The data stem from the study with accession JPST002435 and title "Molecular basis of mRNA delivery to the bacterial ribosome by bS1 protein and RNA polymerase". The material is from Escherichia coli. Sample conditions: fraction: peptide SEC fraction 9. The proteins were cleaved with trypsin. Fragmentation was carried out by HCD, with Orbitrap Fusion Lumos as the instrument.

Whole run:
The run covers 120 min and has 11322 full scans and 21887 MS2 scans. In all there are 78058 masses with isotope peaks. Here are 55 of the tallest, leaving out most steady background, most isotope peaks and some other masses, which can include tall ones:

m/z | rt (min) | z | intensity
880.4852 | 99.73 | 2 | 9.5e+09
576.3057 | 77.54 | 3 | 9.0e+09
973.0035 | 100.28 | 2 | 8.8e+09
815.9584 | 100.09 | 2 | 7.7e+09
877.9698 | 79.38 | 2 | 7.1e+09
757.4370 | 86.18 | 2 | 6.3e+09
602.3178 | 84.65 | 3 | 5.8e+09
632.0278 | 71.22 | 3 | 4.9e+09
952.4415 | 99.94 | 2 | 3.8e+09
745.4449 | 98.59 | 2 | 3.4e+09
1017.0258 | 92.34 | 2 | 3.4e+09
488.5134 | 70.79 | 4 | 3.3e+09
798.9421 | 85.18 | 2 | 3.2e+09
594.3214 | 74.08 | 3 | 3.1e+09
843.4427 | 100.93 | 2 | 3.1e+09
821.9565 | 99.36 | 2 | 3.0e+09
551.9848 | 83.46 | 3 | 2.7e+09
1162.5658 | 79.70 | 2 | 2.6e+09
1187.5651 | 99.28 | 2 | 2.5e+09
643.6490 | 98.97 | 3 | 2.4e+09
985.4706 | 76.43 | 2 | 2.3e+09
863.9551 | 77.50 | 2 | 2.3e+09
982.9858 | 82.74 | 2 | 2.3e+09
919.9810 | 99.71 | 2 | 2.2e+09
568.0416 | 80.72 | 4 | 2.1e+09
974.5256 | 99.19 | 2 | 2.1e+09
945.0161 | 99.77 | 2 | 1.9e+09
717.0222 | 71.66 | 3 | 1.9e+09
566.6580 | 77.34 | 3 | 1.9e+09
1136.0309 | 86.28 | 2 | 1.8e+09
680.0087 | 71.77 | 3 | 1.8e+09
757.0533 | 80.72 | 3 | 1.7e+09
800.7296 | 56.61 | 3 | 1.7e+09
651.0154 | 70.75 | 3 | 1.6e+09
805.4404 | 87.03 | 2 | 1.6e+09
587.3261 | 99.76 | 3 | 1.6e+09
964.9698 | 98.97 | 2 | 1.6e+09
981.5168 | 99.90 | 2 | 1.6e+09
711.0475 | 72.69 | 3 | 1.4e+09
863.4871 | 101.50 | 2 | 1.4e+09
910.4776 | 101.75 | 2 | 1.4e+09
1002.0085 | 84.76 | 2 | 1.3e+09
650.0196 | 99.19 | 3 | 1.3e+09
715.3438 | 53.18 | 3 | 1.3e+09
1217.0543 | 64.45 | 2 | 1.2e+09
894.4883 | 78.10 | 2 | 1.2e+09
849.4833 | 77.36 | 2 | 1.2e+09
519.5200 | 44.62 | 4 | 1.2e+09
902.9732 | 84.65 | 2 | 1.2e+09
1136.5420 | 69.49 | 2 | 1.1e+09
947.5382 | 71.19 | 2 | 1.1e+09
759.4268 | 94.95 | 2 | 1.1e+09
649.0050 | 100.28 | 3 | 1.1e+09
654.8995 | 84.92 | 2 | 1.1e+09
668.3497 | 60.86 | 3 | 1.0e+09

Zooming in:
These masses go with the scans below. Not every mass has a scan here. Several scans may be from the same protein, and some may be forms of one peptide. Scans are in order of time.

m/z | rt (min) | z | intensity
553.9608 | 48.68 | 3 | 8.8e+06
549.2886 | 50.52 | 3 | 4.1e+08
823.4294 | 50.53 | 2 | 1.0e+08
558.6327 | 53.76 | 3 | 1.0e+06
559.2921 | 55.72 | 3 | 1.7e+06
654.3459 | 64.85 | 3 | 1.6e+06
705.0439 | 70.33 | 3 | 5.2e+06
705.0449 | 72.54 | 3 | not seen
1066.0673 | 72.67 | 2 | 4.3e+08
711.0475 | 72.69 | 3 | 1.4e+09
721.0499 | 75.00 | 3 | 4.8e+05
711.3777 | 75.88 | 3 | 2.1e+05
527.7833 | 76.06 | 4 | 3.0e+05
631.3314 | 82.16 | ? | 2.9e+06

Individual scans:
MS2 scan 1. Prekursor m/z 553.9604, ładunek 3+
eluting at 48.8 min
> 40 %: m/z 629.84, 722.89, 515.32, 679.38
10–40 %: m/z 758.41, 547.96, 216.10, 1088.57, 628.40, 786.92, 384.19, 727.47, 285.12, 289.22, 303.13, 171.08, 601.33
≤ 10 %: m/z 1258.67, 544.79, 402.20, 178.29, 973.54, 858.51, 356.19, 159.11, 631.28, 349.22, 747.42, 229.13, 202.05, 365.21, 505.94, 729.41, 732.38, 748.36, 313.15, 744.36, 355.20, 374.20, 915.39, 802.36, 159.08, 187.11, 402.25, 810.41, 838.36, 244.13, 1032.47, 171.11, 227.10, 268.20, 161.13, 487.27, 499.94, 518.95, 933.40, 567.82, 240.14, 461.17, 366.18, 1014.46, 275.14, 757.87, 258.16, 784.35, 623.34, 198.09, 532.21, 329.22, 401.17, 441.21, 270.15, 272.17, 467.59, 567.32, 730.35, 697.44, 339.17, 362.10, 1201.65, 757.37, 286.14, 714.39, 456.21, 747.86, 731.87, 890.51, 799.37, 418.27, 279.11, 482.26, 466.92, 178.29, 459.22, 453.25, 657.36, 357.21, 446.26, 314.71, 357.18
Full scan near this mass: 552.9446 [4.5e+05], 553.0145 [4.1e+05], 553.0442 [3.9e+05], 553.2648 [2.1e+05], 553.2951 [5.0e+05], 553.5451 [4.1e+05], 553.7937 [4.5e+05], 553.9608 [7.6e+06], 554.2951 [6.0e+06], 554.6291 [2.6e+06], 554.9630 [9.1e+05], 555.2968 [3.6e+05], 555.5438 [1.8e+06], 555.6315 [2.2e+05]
Identified fragments: 289.22 -> y2; 418.27 -> y3; 515.32 -> y4; 258.16 -> y4 2+; 628.40 -> y5; 314.71 -> y5 2+; 727.47 -> y6; 858.51 -> y7; 973.54 -> y8; 487.27 -> y8 2+; 1088.57 -> y9; 544.79 -> y9 2+; 1201.65 -> y10; 601.33 -> y10 2+; 1258.67 -> y11; 629.84 -> y11 2+; 679.38 -> y12 2+; 722.89 -> y13 2+; 482.26 -> y13 3+; 758.41 -> y14 2+; 505.94 -> y14 3+; 786.92 -> y15 2+; 216.10 -> b3; 303.13 -> b4; 402.20 -> b5; 459.22 -> b6; 802.36 -> b9; 933.40 -> b10; 1032.47 -> b11; 198.09 -> b3-H2O; 285.12 -> b4-H2O; 384.19 -> b5-H2O; 441.21 -> b6-H2O; 784.35 -> b9-H2O; 915.39 -> b10-H2O; 1014.46 -> b11-H2O; 275.14 -> a4; 374.20 -> a5; 547.96 -> precursor-H2O 3+; 159.08 -> int(AS); 159.11 -> int(SV-CO); 171.11 -> int(GI); 187.11 -> int(SV); 227.10 -> int(PE); 244.13 -> int(SVG); 286.14 -> int(GID); 357.21 -> int(SVGI); 362.10 -> int(DDM); 401.17 -> int(GIDD); 461.17 -> int(DDMV)
Match: SGASVGIDDMVIPEK(+14.02)K
Conf.: 0.55
Runners-up: SGASVGIDDMVIPEKK(+14.02) (confidence 0.20); SGASVGIDDMVIPE(+14.02)KK (confidence 0.15)
The peaks do not settle the modification site.
Protein: DNA-directed RNA polymerase subunit beta' (rpoC, P0A8T8)

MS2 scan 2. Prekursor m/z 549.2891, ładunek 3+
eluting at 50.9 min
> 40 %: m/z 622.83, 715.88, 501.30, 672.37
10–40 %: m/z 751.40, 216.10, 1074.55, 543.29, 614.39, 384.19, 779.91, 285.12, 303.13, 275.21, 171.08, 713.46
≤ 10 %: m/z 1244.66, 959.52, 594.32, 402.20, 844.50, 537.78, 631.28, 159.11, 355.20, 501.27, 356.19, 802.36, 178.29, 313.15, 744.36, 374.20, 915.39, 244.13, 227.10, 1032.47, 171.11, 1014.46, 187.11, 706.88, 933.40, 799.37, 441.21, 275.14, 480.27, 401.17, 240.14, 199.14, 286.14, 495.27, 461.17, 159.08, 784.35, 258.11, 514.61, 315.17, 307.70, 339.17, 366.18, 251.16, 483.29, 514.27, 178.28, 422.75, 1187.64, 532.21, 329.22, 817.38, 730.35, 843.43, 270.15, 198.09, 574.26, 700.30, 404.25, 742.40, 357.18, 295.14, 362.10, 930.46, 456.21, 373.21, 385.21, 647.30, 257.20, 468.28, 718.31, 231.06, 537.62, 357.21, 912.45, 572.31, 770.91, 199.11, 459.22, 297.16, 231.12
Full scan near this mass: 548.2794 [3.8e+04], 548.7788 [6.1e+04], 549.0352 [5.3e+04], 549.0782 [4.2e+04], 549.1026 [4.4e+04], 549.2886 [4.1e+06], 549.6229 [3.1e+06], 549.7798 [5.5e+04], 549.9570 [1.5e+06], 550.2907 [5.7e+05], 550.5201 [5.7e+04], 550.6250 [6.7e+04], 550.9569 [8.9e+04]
Identified fragments: 275.21 -> y2; 404.25 -> y3; 501.30 -> y4; 251.16 -> y4 2+; 614.39 -> y5; 307.70 -> y5 2+; 713.46 -> y6; 844.50 -> y7; 422.75 -> y7 2+; 959.52 -> y8; 480.27 -> y8 2+; 1074.55 -> y9; 537.78 -> y9 2+; 1187.64 -> y10; 594.32 -> y10 2+; 1244.66 -> y11; 622.83 -> y11 2+; 672.37 -> y12 2+; 715.88 -> y13 2+; 751.40 -> y14 2+; 501.27 -> y14 3+; 779.91 -> y15 2+; 216.10 -> b3; 303.13 -> b4; 402.20 -> b5; 459.22 -> b6; 572.31 -> b7; 802.36 -> b9; 933.40 -> b10; 1032.47 -> b11; 257.20 -> y2-H2O; 483.29 -> y4-H2O; 706.88 -> y13-H2O 2+; 742.40 -> y14-H2O 2+; 770.91 -> y15-H2O 2+; 198.09 -> b3-H2O; 285.12 -> b4-H2O; 384.19 -> b5-H2O; 441.21 -> b6-H2O; 784.35 -> b9-H2O; 915.39 -> b10-H2O; 1014.46 -> b11-H2O; 275.14 -> a4; 374.20 -> a5; 543.29 -> precursor-H2O 3+; 159.08 -> int(AS); 159.11 -> int(SV-CO); 171.11 -> int(GI); 187.11 -> int(SV); 199.11 -> int(PE-CO); 227.10 -> int(PE); 231.06 -> int(DD); 231.12 -> int(MV); 244.13 -> int(SVG); 286.14 -> int(GID); 315.17 -> int(GASV); 355.20 -> int(PEK); 357.21 -> int(SVGI); 362.10 -> int(DDM); 385.21 -> int(VGID); 401.17 -> int(GIDD); 461.17 -> int(DDMV); 468.28 -> int(IPEK)
Match: SGASVGIDDMVIPEKK
Conf.: 0.99
Runners-up: none found
Protein: DNA-directed RNA polymerase subunit beta' (rpoC, P0A8T8)

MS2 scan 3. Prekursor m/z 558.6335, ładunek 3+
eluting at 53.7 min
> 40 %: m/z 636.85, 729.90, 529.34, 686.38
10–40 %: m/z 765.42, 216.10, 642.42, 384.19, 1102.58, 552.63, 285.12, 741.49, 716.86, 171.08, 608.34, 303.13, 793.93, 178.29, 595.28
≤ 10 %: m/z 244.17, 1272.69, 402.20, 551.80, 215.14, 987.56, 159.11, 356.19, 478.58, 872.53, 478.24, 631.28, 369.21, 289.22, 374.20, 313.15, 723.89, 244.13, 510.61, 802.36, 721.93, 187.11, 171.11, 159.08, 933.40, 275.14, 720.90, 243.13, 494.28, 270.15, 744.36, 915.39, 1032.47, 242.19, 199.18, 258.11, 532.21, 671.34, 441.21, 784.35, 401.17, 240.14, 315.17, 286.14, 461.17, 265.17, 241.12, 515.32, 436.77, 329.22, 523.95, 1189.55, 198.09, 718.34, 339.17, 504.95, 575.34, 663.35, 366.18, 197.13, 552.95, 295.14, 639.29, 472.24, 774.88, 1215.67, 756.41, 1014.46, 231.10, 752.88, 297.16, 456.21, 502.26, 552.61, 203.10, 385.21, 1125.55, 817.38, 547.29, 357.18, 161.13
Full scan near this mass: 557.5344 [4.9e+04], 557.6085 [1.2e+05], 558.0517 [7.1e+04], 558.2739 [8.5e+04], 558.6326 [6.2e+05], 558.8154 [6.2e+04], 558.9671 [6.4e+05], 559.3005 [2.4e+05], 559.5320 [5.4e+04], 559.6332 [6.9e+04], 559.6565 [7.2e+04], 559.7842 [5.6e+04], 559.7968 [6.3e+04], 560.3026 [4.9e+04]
Compared with scan 2, the neutral mass is about 28.03 Da heavier. Recurring here: that scan's b3, b4, b5, b9, b10 and b11. Moved by the same mass, divided by the ion's charge: that scan's y4 to 529.34, y4 2+ to 265.17, y5 to 642.42, y6 to 741.49, y7 to 872.53.
Identified fragments: 289.22 -> y2; 529.34 -> y4; 265.17 -> y4 2+; 642.42 -> y5; 741.49 -> y6; 872.53 -> y7; 436.77 -> y7 2+; 987.56 -> y8; 494.28 -> y8 2+; 1102.58 -> y9; 551.80 -> y9 2+; 1215.67 -> y10; 608.34 -> y10 2+; 1272.69 -> y11; 636.85 -> y11 2+; 686.38 -> y12 2+; 729.90 -> y13 2+; 765.42 -> y14 2+; 510.61 -> y14 3+; 793.93 -> y15 2+; 216.10 -> b3; 303.13 -> b4; 402.20 -> b5; 802.36 -> b9; 933.40 -> b10; 1032.47 -> b11; 720.90 -> y13-H2O 2+; 756.41 -> y14-H2O 2+; 198.09 -> b3-H2O; 285.12 -> b4-H2O; 384.19 -> b5-H2O; 441.21 -> b6-H2O; 784.35 -> b9-H2O; 915.39 -> b10-H2O; 1014.46 -> b11-H2O; 275.14 -> a4; 374.20 -> a5; 552.63 -> precursor-H2O 3+; 159.08 -> int(AS); 159.11 -> int(SV-CO); 171.11 -> int(GI); 187.11 -> int(SV); 241.12 -> int(PE(+14.02)); 244.13 -> int(SVG); 286.14 -> int(GID); 315.17 -> int(GASV); 385.21 -> int(VGID); 401.17 -> int(GIDD); 461.17 -> int(DDMV)
Match: SGASVGIDDMVIPE(+14.02)K(+14.02)K
Conf.: 0.60
Runners-up: SGASVGIDDMVIPE(+14.02)KK(+14.02) (confidence 0.25)
The peaks do not settle the modification site.
Protein: DNA-directed RNA polymerase subunit beta' (rpoC, P0A8T8)

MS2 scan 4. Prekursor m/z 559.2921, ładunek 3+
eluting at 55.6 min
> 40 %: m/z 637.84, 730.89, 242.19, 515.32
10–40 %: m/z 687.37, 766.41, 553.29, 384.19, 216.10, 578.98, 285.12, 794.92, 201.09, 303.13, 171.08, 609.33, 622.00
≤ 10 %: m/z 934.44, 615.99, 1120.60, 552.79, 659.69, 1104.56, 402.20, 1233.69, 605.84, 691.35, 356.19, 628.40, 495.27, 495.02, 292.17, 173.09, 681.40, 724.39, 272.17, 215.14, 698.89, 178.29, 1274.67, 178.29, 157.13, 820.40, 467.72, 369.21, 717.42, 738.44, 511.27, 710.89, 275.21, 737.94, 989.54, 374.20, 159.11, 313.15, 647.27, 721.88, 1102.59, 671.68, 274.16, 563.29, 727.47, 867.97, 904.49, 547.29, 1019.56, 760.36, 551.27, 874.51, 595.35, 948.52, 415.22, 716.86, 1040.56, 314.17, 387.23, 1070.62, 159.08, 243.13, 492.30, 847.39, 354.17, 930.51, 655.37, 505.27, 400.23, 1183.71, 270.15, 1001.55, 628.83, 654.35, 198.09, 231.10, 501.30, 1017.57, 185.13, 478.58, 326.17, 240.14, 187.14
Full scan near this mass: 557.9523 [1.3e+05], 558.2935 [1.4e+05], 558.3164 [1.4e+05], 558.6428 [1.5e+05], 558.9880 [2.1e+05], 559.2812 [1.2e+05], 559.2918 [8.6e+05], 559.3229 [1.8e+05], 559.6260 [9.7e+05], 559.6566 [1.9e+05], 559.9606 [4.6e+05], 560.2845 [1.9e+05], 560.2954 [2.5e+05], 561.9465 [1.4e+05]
Relative to scan 2, this peptide measures about 30.01 Da heavier. The peaks in common include that scan's b3, b4, b5 and y2. Shifted by that mass, divided by the ion's charge: that scan's y7 to 874.51, y8 to 989.54, y8 2+ to 495.27, y9 to 1104.56, y9 2+ to 552.79.
Identified fragments: 275.21 -> y2; 515.32 -> y4; 628.40 -> y5; 727.47 -> y6; 874.51 -> y7; 989.54 -> y8; 495.27 -> y8 2+; 1104.56 -> y9; 552.79 -> y9 2+; 609.33 -> y10 2+; 1274.67 -> y11; 637.84 -> y11 2+; 687.37 -> y12 2+; 730.89 -> y13 2+; 766.41 -> y14 2+; 511.27 -> y14 3+; 794.92 -> y15 2+; 216.10 -> b3; 303.13 -> b4; 402.20 -> b5; 1040.56 -> y9-CH4SO; 605.84 -> y11-CH4SO 2+; 628.83 -> y11-H2O 2+; 655.37 -> y12-CH4SO 2+; 698.89 -> y13-CH4SO 2+; 721.88 -> y13-H2O 2+; 198.09 -> b3-H2O; 285.12 -> b4-H2O; 384.19 -> b5-H2O; 374.20 -> a5; 553.29 -> precursor-H2O 3+; 159.08 -> int(AS); 369.21 -> int(PE(+14.02)K)
Match: SGASVGIDDM(+15.99)VIPE(+14.02)KK
Conf.: 0.85
Runners-up: none found
Protein: DNA-directed RNA polymerase subunit beta' (rpoC, P0A8T8)

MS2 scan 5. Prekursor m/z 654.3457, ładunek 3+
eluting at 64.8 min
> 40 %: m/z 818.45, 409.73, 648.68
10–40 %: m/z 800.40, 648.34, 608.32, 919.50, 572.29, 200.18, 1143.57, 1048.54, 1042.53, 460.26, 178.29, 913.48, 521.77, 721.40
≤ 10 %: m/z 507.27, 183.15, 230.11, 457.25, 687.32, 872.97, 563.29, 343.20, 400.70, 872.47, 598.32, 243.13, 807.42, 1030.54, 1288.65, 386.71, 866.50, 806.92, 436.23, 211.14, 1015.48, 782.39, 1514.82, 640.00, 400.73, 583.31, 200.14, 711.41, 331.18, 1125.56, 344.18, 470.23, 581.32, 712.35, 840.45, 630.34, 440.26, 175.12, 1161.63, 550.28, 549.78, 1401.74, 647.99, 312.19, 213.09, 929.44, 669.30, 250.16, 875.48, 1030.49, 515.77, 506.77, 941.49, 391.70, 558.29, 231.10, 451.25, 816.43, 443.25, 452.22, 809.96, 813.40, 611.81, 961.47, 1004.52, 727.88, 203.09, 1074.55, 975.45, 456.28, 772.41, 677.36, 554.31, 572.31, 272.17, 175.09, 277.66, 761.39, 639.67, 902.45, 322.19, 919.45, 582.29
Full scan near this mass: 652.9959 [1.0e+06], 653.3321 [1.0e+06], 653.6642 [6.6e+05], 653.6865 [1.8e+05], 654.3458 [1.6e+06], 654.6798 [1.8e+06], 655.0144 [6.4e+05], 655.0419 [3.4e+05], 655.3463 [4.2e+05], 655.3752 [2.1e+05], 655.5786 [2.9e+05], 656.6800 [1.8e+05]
Identified fragments: 175.12 -> y1; 322.19 -> y2; 436.23 -> y3; 507.27 -> y4; 608.32 -> y5; 721.40 -> y6; 818.45 -> y7; 409.73 -> y7 2+; 919.50 -> y8; 460.26 -> y8 2+; 1048.54 -> y9; 1161.63 -> y10; 581.32 -> y10 2+; 203.09 -> b2; 331.18 -> b3; 687.32 -> b7; 800.40 -> b8; 400.70 -> b8 2+; 913.48 -> b9; 457.25 -> b9 2+; 1042.53 -> b10; 521.77 -> b10 2+; 1143.57 -> b11; 572.29 -> b11 2+; 677.36 -> b13 2+; 727.88 -> b14 2+; 400.73 -> y7-H2O 2+; 451.25 -> y8-H2O 2+; 1030.54 -> y9-H2O; 515.77 -> y9-H2O 2+; 572.31 -> y10-H2O 2+; 1401.74 -> y13-NH3; 806.92 -> y15-H2O 2+; 669.30 -> b7-H2O; 782.39 -> b8-H2O; 391.70 -> b8-H2O 2+; 1125.56 -> b11-H2O; 563.29 -> b11-H2O 2+; 611.81 -> b12-H2O 2+; 175.09 -> a2; 772.41 -> a8; 648.34 -> precursor-H2O 3+; 648.68 -> precursor-NH3 3+; 183.15 -> int(PI-CO); 200.14 -> int(AK); 211.14 -> int(PI); 213.09 -> int(PD); 231.10 -> int(ET); 243.13 -> int(IE); 312.19 -> int(TPI); 344.18 -> int(IET); 443.25 -> int(SIIE); 470.23 -> int(PDGSI); 583.31 -> int(PDGSII); 807.42 -> y15-H2O 2+ 13C
Match: MAKPDGSIIETPITANFR
Conf.: 0.99
Runners-up: none found
Protein: DNA-directed RNA polymerase subunit beta' (rpoC, P0A8T8)

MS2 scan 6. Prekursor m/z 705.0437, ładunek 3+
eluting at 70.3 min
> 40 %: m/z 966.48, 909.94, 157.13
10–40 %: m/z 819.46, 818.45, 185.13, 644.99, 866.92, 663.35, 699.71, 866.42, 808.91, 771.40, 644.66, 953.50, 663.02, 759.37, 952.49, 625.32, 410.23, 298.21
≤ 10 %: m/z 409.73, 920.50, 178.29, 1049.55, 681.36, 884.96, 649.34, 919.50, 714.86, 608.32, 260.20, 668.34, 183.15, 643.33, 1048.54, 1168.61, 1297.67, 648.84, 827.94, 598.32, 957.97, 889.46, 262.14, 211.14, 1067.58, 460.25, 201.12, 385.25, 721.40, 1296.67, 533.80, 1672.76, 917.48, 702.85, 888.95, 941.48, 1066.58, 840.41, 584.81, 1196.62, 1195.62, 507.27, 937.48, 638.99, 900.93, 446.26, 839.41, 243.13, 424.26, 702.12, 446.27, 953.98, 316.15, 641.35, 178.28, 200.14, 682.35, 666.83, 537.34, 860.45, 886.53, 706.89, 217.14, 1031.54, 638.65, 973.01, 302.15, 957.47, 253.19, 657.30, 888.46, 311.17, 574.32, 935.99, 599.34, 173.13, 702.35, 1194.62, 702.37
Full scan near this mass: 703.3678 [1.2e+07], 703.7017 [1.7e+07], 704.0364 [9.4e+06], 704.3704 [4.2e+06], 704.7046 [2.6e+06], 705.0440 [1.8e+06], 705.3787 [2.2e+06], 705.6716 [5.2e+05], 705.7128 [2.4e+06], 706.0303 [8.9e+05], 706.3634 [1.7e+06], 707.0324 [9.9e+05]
Identified fragments: 507.27 -> y4; 608.32 -> y5; 721.40 -> y6; 818.45 -> y7; 409.73 -> y7 2+; 919.50 -> y8; 460.25 -> y8 2+; 1048.54 -> y9; 302.15 -> b3; 839.41 -> b9; 952.49 -> b10; 1194.62 -> b12
Match: GLMAKPD(-18.01)GSIIETPITANFR
Conf.: 0.20
Runners-up: GLMAKPDGS(-18.01)IIETPITANFR (confidence 0.15)
The peaks do not settle the modification site.
Protein: DNA-directed RNA polymerase subunit beta' (rpoC, P0A8T8), if the peptide is right

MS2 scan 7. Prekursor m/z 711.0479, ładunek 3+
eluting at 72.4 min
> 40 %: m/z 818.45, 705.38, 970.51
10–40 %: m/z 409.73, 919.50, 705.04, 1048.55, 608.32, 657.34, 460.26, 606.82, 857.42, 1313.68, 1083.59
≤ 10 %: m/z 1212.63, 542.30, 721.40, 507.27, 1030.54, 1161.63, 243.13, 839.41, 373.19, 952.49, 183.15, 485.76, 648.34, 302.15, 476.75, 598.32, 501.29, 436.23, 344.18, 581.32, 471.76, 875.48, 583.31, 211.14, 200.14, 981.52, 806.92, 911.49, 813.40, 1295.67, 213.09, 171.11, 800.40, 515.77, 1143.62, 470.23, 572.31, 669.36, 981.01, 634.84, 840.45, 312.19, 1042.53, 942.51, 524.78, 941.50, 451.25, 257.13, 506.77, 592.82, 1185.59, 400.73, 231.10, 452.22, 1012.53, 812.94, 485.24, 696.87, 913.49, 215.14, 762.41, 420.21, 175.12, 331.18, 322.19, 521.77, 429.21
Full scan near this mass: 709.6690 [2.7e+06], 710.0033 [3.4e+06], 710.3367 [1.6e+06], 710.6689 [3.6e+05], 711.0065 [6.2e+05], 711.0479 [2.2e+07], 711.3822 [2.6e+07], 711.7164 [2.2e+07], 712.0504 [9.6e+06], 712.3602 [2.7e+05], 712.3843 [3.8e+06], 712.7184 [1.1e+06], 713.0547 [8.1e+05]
Against scan 5, the neutral mass is about 170.11 Da heavier. Shared peaks include that scan's y6, y7, y7 2+, y8, y8 2+, y9, y10 and y10 2+. Moved by the same mass, divided by the ion's charge: scan 5's b2 to 373.19 (b4 here), b3 to 501.29 (b5 here), b7 to 857.42 (b9 here), b8 to 970.51 (b10 here), b8 2+ to 485.76 (b10 2+ here).
Identified fragments: 175.12 -> y1; 322.19 -> y2; 436.23 -> y3; 507.27 -> y4; 608.32 -> y5; 721.40 -> y6; 818.45 -> y7; 409.73 -> y7 2+; 919.50 -> y8; 460.26 -> y8 2+; 1048.55 -> y9; 524.78 -> y9 2+; 1161.63 -> y10; 581.32 -> y10 2+; 981.01 -> y18 2+; 171.11 -> b2; 302.15 -> b3; 373.19 -> b4; 501.29 -> b5; 857.42 -> b9; 429.21 -> b9 2+; 970.51 -> b10; 485.76 -> b10 2+; 1083.59 -> b11; 542.30 -> b11 2+; 1212.63 -> b12; 606.82 -> b12 2+; 1313.68 -> b13; 657.34 -> b13 2+; 762.41 -> b15 2+; 812.94 -> b16 2+; 400.73 -> y7-H2O 2+; 451.25 -> y8-H2O 2+; 1030.54 -> y9-H2O; 515.77 -> y9-H2O 2+; 1143.62 -> y10-H2O; 572.31 -> y10-H2O 2+; 806.92 -> y15-H2O 2+; 839.41 -> b9-H2O; 420.21 -> b9-H2O 2+; 952.49 -> b10-H2O; 476.75 -> b10-H2O 2+; 1295.67 -> b13-H2O; 648.34 -> b13-H2O 2+; 696.87 -> b14-H2O 2+; 942.51 -> a10; 705.04 -> precursor-H2O 3+; 705.38 -> precursor-NH3 3+; 183.15 -> int(PI-CO); 200.14 -> int(AK); 211.14 -> int(PI); 213.09 -> int(PD); 215.14 -> int(IT); 231.10 -> int(ET); 243.13 -> int(IE); 312.19 -> int(TPI); 331.18 -> int(MAK); 344.18 -> int(IET); 470.23 -> int(PDGSI); 583.31 -> int(PDGSII); 981.52 -> y18 2+ 13C
Match: GLMAKPDGSIIETPITANFR
Conf.: 0.99
Runners-up: none found
Protein: DNA-directed RNA polymerase subunit beta' (rpoC, P0A8T8)

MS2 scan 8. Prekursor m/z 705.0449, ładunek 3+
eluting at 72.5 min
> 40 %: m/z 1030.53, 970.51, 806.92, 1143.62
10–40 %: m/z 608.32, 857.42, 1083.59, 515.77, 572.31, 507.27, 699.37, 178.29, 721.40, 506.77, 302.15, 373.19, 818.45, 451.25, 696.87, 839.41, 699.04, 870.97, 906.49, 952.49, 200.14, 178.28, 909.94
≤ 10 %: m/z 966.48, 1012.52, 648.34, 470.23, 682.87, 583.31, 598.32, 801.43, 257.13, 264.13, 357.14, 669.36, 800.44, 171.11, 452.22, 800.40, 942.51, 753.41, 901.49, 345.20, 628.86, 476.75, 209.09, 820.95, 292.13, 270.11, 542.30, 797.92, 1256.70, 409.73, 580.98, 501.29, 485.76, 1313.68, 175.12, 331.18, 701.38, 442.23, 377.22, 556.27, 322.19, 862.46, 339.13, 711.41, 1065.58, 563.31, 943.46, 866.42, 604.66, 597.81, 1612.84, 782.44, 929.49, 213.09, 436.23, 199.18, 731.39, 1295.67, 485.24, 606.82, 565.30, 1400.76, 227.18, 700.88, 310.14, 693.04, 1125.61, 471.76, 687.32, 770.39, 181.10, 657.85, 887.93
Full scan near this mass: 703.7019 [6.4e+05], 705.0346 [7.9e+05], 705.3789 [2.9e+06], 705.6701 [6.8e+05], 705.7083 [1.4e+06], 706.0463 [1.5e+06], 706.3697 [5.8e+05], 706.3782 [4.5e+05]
Relative to scan 7, the neutral mass is about 18.01 Da lighter. Shared peaks include scan 7's y1, y2, y3, y4, y5, y6, y7 and y7 2+. Moved by the same mass, divided by the ion's charge: that scan's b13 to 1295.67, b13 2+ to 648.34, b15 2+ to 753.41, y8 to 901.49, y8 2+ to 451.25.
Identified fragments: 175.12 -> y1; 322.19 -> y2; 436.23 -> y3; 507.27 -> y4; 608.32 -> y5; 721.40 -> y6; 818.45 -> y7; 409.73 -> y7 2+; 901.49 -> y8; 451.25 -> y8 2+; 1030.53 -> y9; 515.77 -> y9 2+; 1143.62 -> y10; 572.31 -> y10 2+; 1256.70 -> y11; 628.86 -> y11 2+; 1400.76 -> y13; 700.88 -> y13 2+; 1612.84 -> y15; 806.92 -> y15 2+; 870.97 -> y16 2+; 906.49 -> y17 2+; 604.66 -> y17 3+; 171.11 -> b2; 302.15 -> b3; 373.19 -> b4; 501.29 -> b5; 770.39 -> b8; 857.42 -> b9; 970.51 -> b10; 485.76 -> b10 2+; 1083.59 -> b11; 542.30 -> b11 2+; 606.82 -> b12 2+; 1295.67 -> b13; 648.34 -> b13 2+; 696.87 -> b14 2+; 753.41 -> b15 2+; 800.44 -> y7-H2O; 801.43 -> y7-NH3; 1012.52 -> y9-H2O; 506.77 -> y9-H2O 2+; 1125.61 -> y10-H2O; 563.31 -> y10-H2O 2+; 797.92 -> y15-H2O 2+; 862.46 -> y16-NH3 2+; 839.41 -> b9-H2O; 952.49 -> b10-H2O; 476.75 -> b10-H2O 2+; 1065.58 -> b11-H2O; 597.81 -> b12-H2O 2+; 345.20 -> a4; 942.51 -> a10; 699.04 -> precursor-H2O 3+; 699.37 -> precursor-NH3 3+; 181.10 -> int(T(-18.01)P); 199.18 -> int(II-CO); 200.14 -> int(AK); 213.09 -> int(PD); 227.18 -> int(II); 270.11 -> int(PDG); 292.13 -> int(ET(-18.01)P-H2O); 310.14 -> int(ET(-18.01)P); 331.18 -> int(MAK); 357.14 -> int(PDGS); 470.23 -> int(PDGSI); 583.31 -> int(PDGSII); 701.38 -> y13 2+ 13C
Match: GLMAKPDGSIIET(-18.01)PITANFR
Conf.: 0.90
Runners-up: none found
Protein: DNA-directed RNA polymerase subunit beta' (rpoC, P0A8T8)

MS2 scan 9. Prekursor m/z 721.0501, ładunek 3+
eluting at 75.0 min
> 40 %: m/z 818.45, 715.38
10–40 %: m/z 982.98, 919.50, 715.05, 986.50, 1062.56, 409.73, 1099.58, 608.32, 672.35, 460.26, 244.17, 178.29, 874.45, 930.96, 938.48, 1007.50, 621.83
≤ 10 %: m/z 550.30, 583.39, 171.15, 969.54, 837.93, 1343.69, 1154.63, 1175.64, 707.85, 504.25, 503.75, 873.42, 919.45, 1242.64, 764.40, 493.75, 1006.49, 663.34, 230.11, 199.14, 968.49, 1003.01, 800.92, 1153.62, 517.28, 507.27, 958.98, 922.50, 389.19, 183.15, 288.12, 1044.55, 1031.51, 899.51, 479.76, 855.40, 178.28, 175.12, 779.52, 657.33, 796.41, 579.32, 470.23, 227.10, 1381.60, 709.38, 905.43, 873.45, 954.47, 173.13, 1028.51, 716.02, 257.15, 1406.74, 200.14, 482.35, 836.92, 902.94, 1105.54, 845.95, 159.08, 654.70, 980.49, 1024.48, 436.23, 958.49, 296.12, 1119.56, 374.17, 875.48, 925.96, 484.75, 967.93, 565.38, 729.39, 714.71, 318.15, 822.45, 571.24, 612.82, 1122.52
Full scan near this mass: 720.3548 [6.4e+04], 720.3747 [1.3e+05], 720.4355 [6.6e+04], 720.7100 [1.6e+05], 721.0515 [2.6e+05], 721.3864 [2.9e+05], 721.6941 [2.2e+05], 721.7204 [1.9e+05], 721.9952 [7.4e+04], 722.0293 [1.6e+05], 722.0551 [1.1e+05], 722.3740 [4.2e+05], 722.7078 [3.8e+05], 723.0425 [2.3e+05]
Compared with scan 7, the neutral mass is about 30.01 Da heavier. Recurring here: that scan's y1, y3, y4, y5, y7, y7 2+, y8 and y8 2+. Shifted by that mass, divided by the ion's charge: scan 7's b12 to 1242.64, b12 2+ to 621.83, b13 to 1343.69, b13 2+ to 672.35.
Identified fragments: 175.12 -> y1; 436.23 -> y3; 507.27 -> y4; 608.32 -> y5; 818.45 -> y7; 409.73 -> y7 2+; 919.50 -> y8; 460.26 -> y8 2+; 1062.56 -> y9; 1175.64 -> y10; 922.50 -> y17 2+; 318.15 -> b3; 389.19 -> b4; 517.28 -> b5; 873.42 -> b9; 986.50 -> b10; 493.75 -> b10 2+; 1099.58 -> b11; 550.30 -> b11 2+; 1242.64 -> b12; 621.83 -> b12 2+; 1343.69 -> b13; 672.35 -> b13 2+; 1044.55 -> y9-H2O; 579.32 -> y10-H2O 2+; 855.40 -> b9-H2O; 968.49 -> b10-H2O; 484.75 -> b10-H2O 2+; 612.82 -> b12-H2O 2+; 663.34 -> b13-H2O 2+; 715.05 -> precursor-H2O 3+; 715.38 -> precursor-NH3 3+; 200.14 -> int(AK); 257.15 -> int(IE(+14.02)); 470.23 -> int(PDGSI)
Match: GLM(+15.99)AKPDGSIIE(+14.02)TPITANFR
Conf.: 0.90
Runners-up: none found
Protein: DNA-directed RNA polymerase subunit beta' (rpoC, P0A8T8)

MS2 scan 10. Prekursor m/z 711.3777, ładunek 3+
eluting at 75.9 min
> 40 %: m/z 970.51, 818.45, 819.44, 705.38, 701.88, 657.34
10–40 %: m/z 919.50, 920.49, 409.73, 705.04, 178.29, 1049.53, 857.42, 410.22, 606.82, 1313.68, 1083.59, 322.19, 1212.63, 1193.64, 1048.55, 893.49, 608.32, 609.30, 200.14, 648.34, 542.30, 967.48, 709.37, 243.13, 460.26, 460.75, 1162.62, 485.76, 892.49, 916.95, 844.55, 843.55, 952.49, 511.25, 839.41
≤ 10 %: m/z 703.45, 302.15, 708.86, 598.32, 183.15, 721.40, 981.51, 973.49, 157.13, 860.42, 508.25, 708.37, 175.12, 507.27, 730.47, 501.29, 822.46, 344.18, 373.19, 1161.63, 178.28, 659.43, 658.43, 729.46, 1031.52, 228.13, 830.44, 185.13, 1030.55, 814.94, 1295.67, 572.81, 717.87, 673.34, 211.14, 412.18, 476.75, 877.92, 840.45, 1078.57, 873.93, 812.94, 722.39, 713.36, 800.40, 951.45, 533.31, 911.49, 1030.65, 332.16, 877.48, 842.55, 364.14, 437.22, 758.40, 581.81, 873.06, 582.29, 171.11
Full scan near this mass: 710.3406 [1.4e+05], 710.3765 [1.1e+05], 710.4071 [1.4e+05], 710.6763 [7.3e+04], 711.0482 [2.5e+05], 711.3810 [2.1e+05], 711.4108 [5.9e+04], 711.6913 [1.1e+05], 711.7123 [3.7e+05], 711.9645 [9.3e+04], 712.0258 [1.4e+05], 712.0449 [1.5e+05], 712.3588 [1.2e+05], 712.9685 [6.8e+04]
Relative to scan 7, this peptide measures about 0.99 Da heavier. Recurring here: scan 7's b11 2+, b12, b12 2+, b13, b13 2+, b16 2+, y1 and y2. Shifted by that mass: that scan's y3 to 437.22, y4 to 508.25, y5 to 609.30, y6 to 722.39, y7 to 819.44.
Identified fragments: 175.12 -> y1; 322.19 -> y2; 437.22 -> y3; 508.25 -> y4; 609.30 -> y5; 722.39 -> y6; 819.44 -> y7; 410.22 -> y7 2+; 920.49 -> y8; 460.75 -> y8 2+; 1049.53 -> y9; 1162.62 -> y10; 581.81 -> y10 2+; 981.51 -> y18 2+; 171.11 -> b2; 302.15 -> b3; 373.19 -> b4; 501.29 -> b5; 857.42 -> b9; 970.51 -> b10; 485.76 -> b10 2+; 1083.59 -> b11; 542.30 -> b11 2+; 1212.63 -> b12; 606.82 -> b12 2+; 1313.68 -> b13; 657.34 -> b13 2+; 812.94 -> b16 2+; 1031.52 -> y9-H2O; 572.81 -> y10-H2O 2+; 839.41 -> b9-H2O; 952.49 -> b10-H2O; 476.75 -> b10-H2O 2+; 1295.67 -> b13-H2O; 648.34 -> b13-H2O 2+; 705.38 -> precursor-H2O 3+; 183.15 -> int(PI-CO); 200.14 -> int(AK); 211.14 -> int(PI); 243.13 -> int(IE); 344.18 -> int(IET)
Match: GLMAKPDGSIIETPITAN(+0.98)FR
Conf.: 0.98
Runners-up: none found
Protein: DNA-directed RNA polymerase subunit beta' (rpoC, P0A8T8)

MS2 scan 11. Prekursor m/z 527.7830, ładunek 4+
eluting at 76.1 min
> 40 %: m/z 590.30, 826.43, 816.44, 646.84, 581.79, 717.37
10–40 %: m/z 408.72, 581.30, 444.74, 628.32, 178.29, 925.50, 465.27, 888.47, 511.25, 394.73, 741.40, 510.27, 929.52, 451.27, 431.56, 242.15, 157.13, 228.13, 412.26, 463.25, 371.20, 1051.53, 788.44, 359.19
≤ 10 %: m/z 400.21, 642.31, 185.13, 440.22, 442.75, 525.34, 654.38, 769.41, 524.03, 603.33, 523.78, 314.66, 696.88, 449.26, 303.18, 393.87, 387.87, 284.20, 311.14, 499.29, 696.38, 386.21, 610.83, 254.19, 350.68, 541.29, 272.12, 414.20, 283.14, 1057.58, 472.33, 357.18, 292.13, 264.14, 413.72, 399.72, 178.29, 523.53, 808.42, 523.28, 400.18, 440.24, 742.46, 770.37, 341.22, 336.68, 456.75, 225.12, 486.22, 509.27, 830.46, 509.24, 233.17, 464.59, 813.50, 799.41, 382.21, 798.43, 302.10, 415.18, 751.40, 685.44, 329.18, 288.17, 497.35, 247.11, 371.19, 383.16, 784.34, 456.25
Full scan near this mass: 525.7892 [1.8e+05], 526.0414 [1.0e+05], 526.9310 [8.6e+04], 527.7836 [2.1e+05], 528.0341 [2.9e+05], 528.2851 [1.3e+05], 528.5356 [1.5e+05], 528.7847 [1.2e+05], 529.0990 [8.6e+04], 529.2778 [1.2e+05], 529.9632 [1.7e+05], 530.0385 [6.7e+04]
Identified fragments: 303.18 -> y3; 440.24 -> y4; 541.29 -> y5; 628.32 -> y6; 314.66 -> y6 2+; 741.40 -> y7; 371.20 -> y7 2+; 888.47 -> y8; 444.74 -> y8 2+; 1051.53 -> y9; 590.30 -> y10 2+; 393.87 -> y10 3+; 646.84 -> y11 2+; 431.56 -> y11 3+; 696.38 -> y12 2+; 464.59 -> y12 3+; 603.33 -> b5; 717.37 -> b6; 359.19 -> b6 2+; 816.44 -> b7; 408.72 -> b7 2+; 929.52 -> b8; 465.27 -> b8 2+; 1057.58 -> b9; 610.83 -> b10 2+; 581.30 -> y10-H2O 2+; 581.79 -> y10-NH3 2+; 350.68 -> b6-NH3 2+; 798.43 -> b7-H2O; 799.41 -> b7-NH3; 399.72 -> b7-H2O 2+; 400.21 -> b7-NH3 2+; 456.75 -> b8-NH3 2+; 826.43 -> b14-NH3 2+; 788.44 -> a7; 523.28 -> precursor-H2O 4+; 523.53 -> precursor-NH3 4+; 228.13 -> int(LN); 242.15 -> int(LQ); 264.14 -> int(QY-CO); 283.14 -> int(YF-CO); 292.13 -> int(QY); 311.14 -> int(YF); 341.22 -> int(VLQ); 414.20 -> int(EGLN); 511.25 -> int(YFIS); 523.78 -> precursor-NH3 4+ 13C; 524.03 -> precursor-NH3 4+ 13C2; 696.88 -> y12 2+ 13C
Match: FREGLNVLQYFISTHGAR
Conf.: 0.99
Runners-up: none found
Protein: DNA-directed RNA polymerase subunit beta' (rpoC, P0A8T8)

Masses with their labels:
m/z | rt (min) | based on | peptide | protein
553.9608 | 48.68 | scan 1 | SGASVGIDDMVIPEK(+14.02)K (site uncertain) | rpoC
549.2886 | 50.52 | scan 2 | SGASVGIDDMVIPEKK | rpoC
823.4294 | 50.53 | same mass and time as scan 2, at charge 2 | SGASVGIDDMVIPEKK | rpoC
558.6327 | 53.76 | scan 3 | SGASVGIDDMVIPE(+14.02)K(+14.02)K (site uncertain) | rpoC
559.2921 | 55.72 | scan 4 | SGASVGIDDM(+15.99)VIPE(+14.02)KK | rpoC
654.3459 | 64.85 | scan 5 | MAKPDGSIIETPITANFR | rpoC
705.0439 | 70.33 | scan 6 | GLMAKPD(-18.01)GSIIETPITANFR (only a guess) | rpoC, if the peptide is right
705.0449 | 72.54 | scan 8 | GLMAKPDGSIIET(-18.01)PITANFR | rpoC
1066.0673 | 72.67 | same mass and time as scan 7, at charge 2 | GLMAKPDGSIIETPITANFR | rpoC
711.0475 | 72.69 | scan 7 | GLMAKPDGSIIETPITANFR | rpoC
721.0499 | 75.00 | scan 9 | GLM(+15.99)AKPDGSIIE(+14.02)TPITANFR | rpoC
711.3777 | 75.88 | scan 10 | GLMAKPDGSIIETPITAN(+0.98)FR | rpoC
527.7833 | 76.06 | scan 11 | FREGLNVLQYFISTHGAR | rpoC
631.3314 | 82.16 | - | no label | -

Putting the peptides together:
- Scans 1, 2, 3, 4, 5, 7, 8, 9, 10 and 11: 4 peptides of DNA-directed RNA polymerase subunit beta' (rpoC, P0A8T8). These scans cover residues 635-650 and 745-780 of its 1407 residues. Scan 6 may belong here too.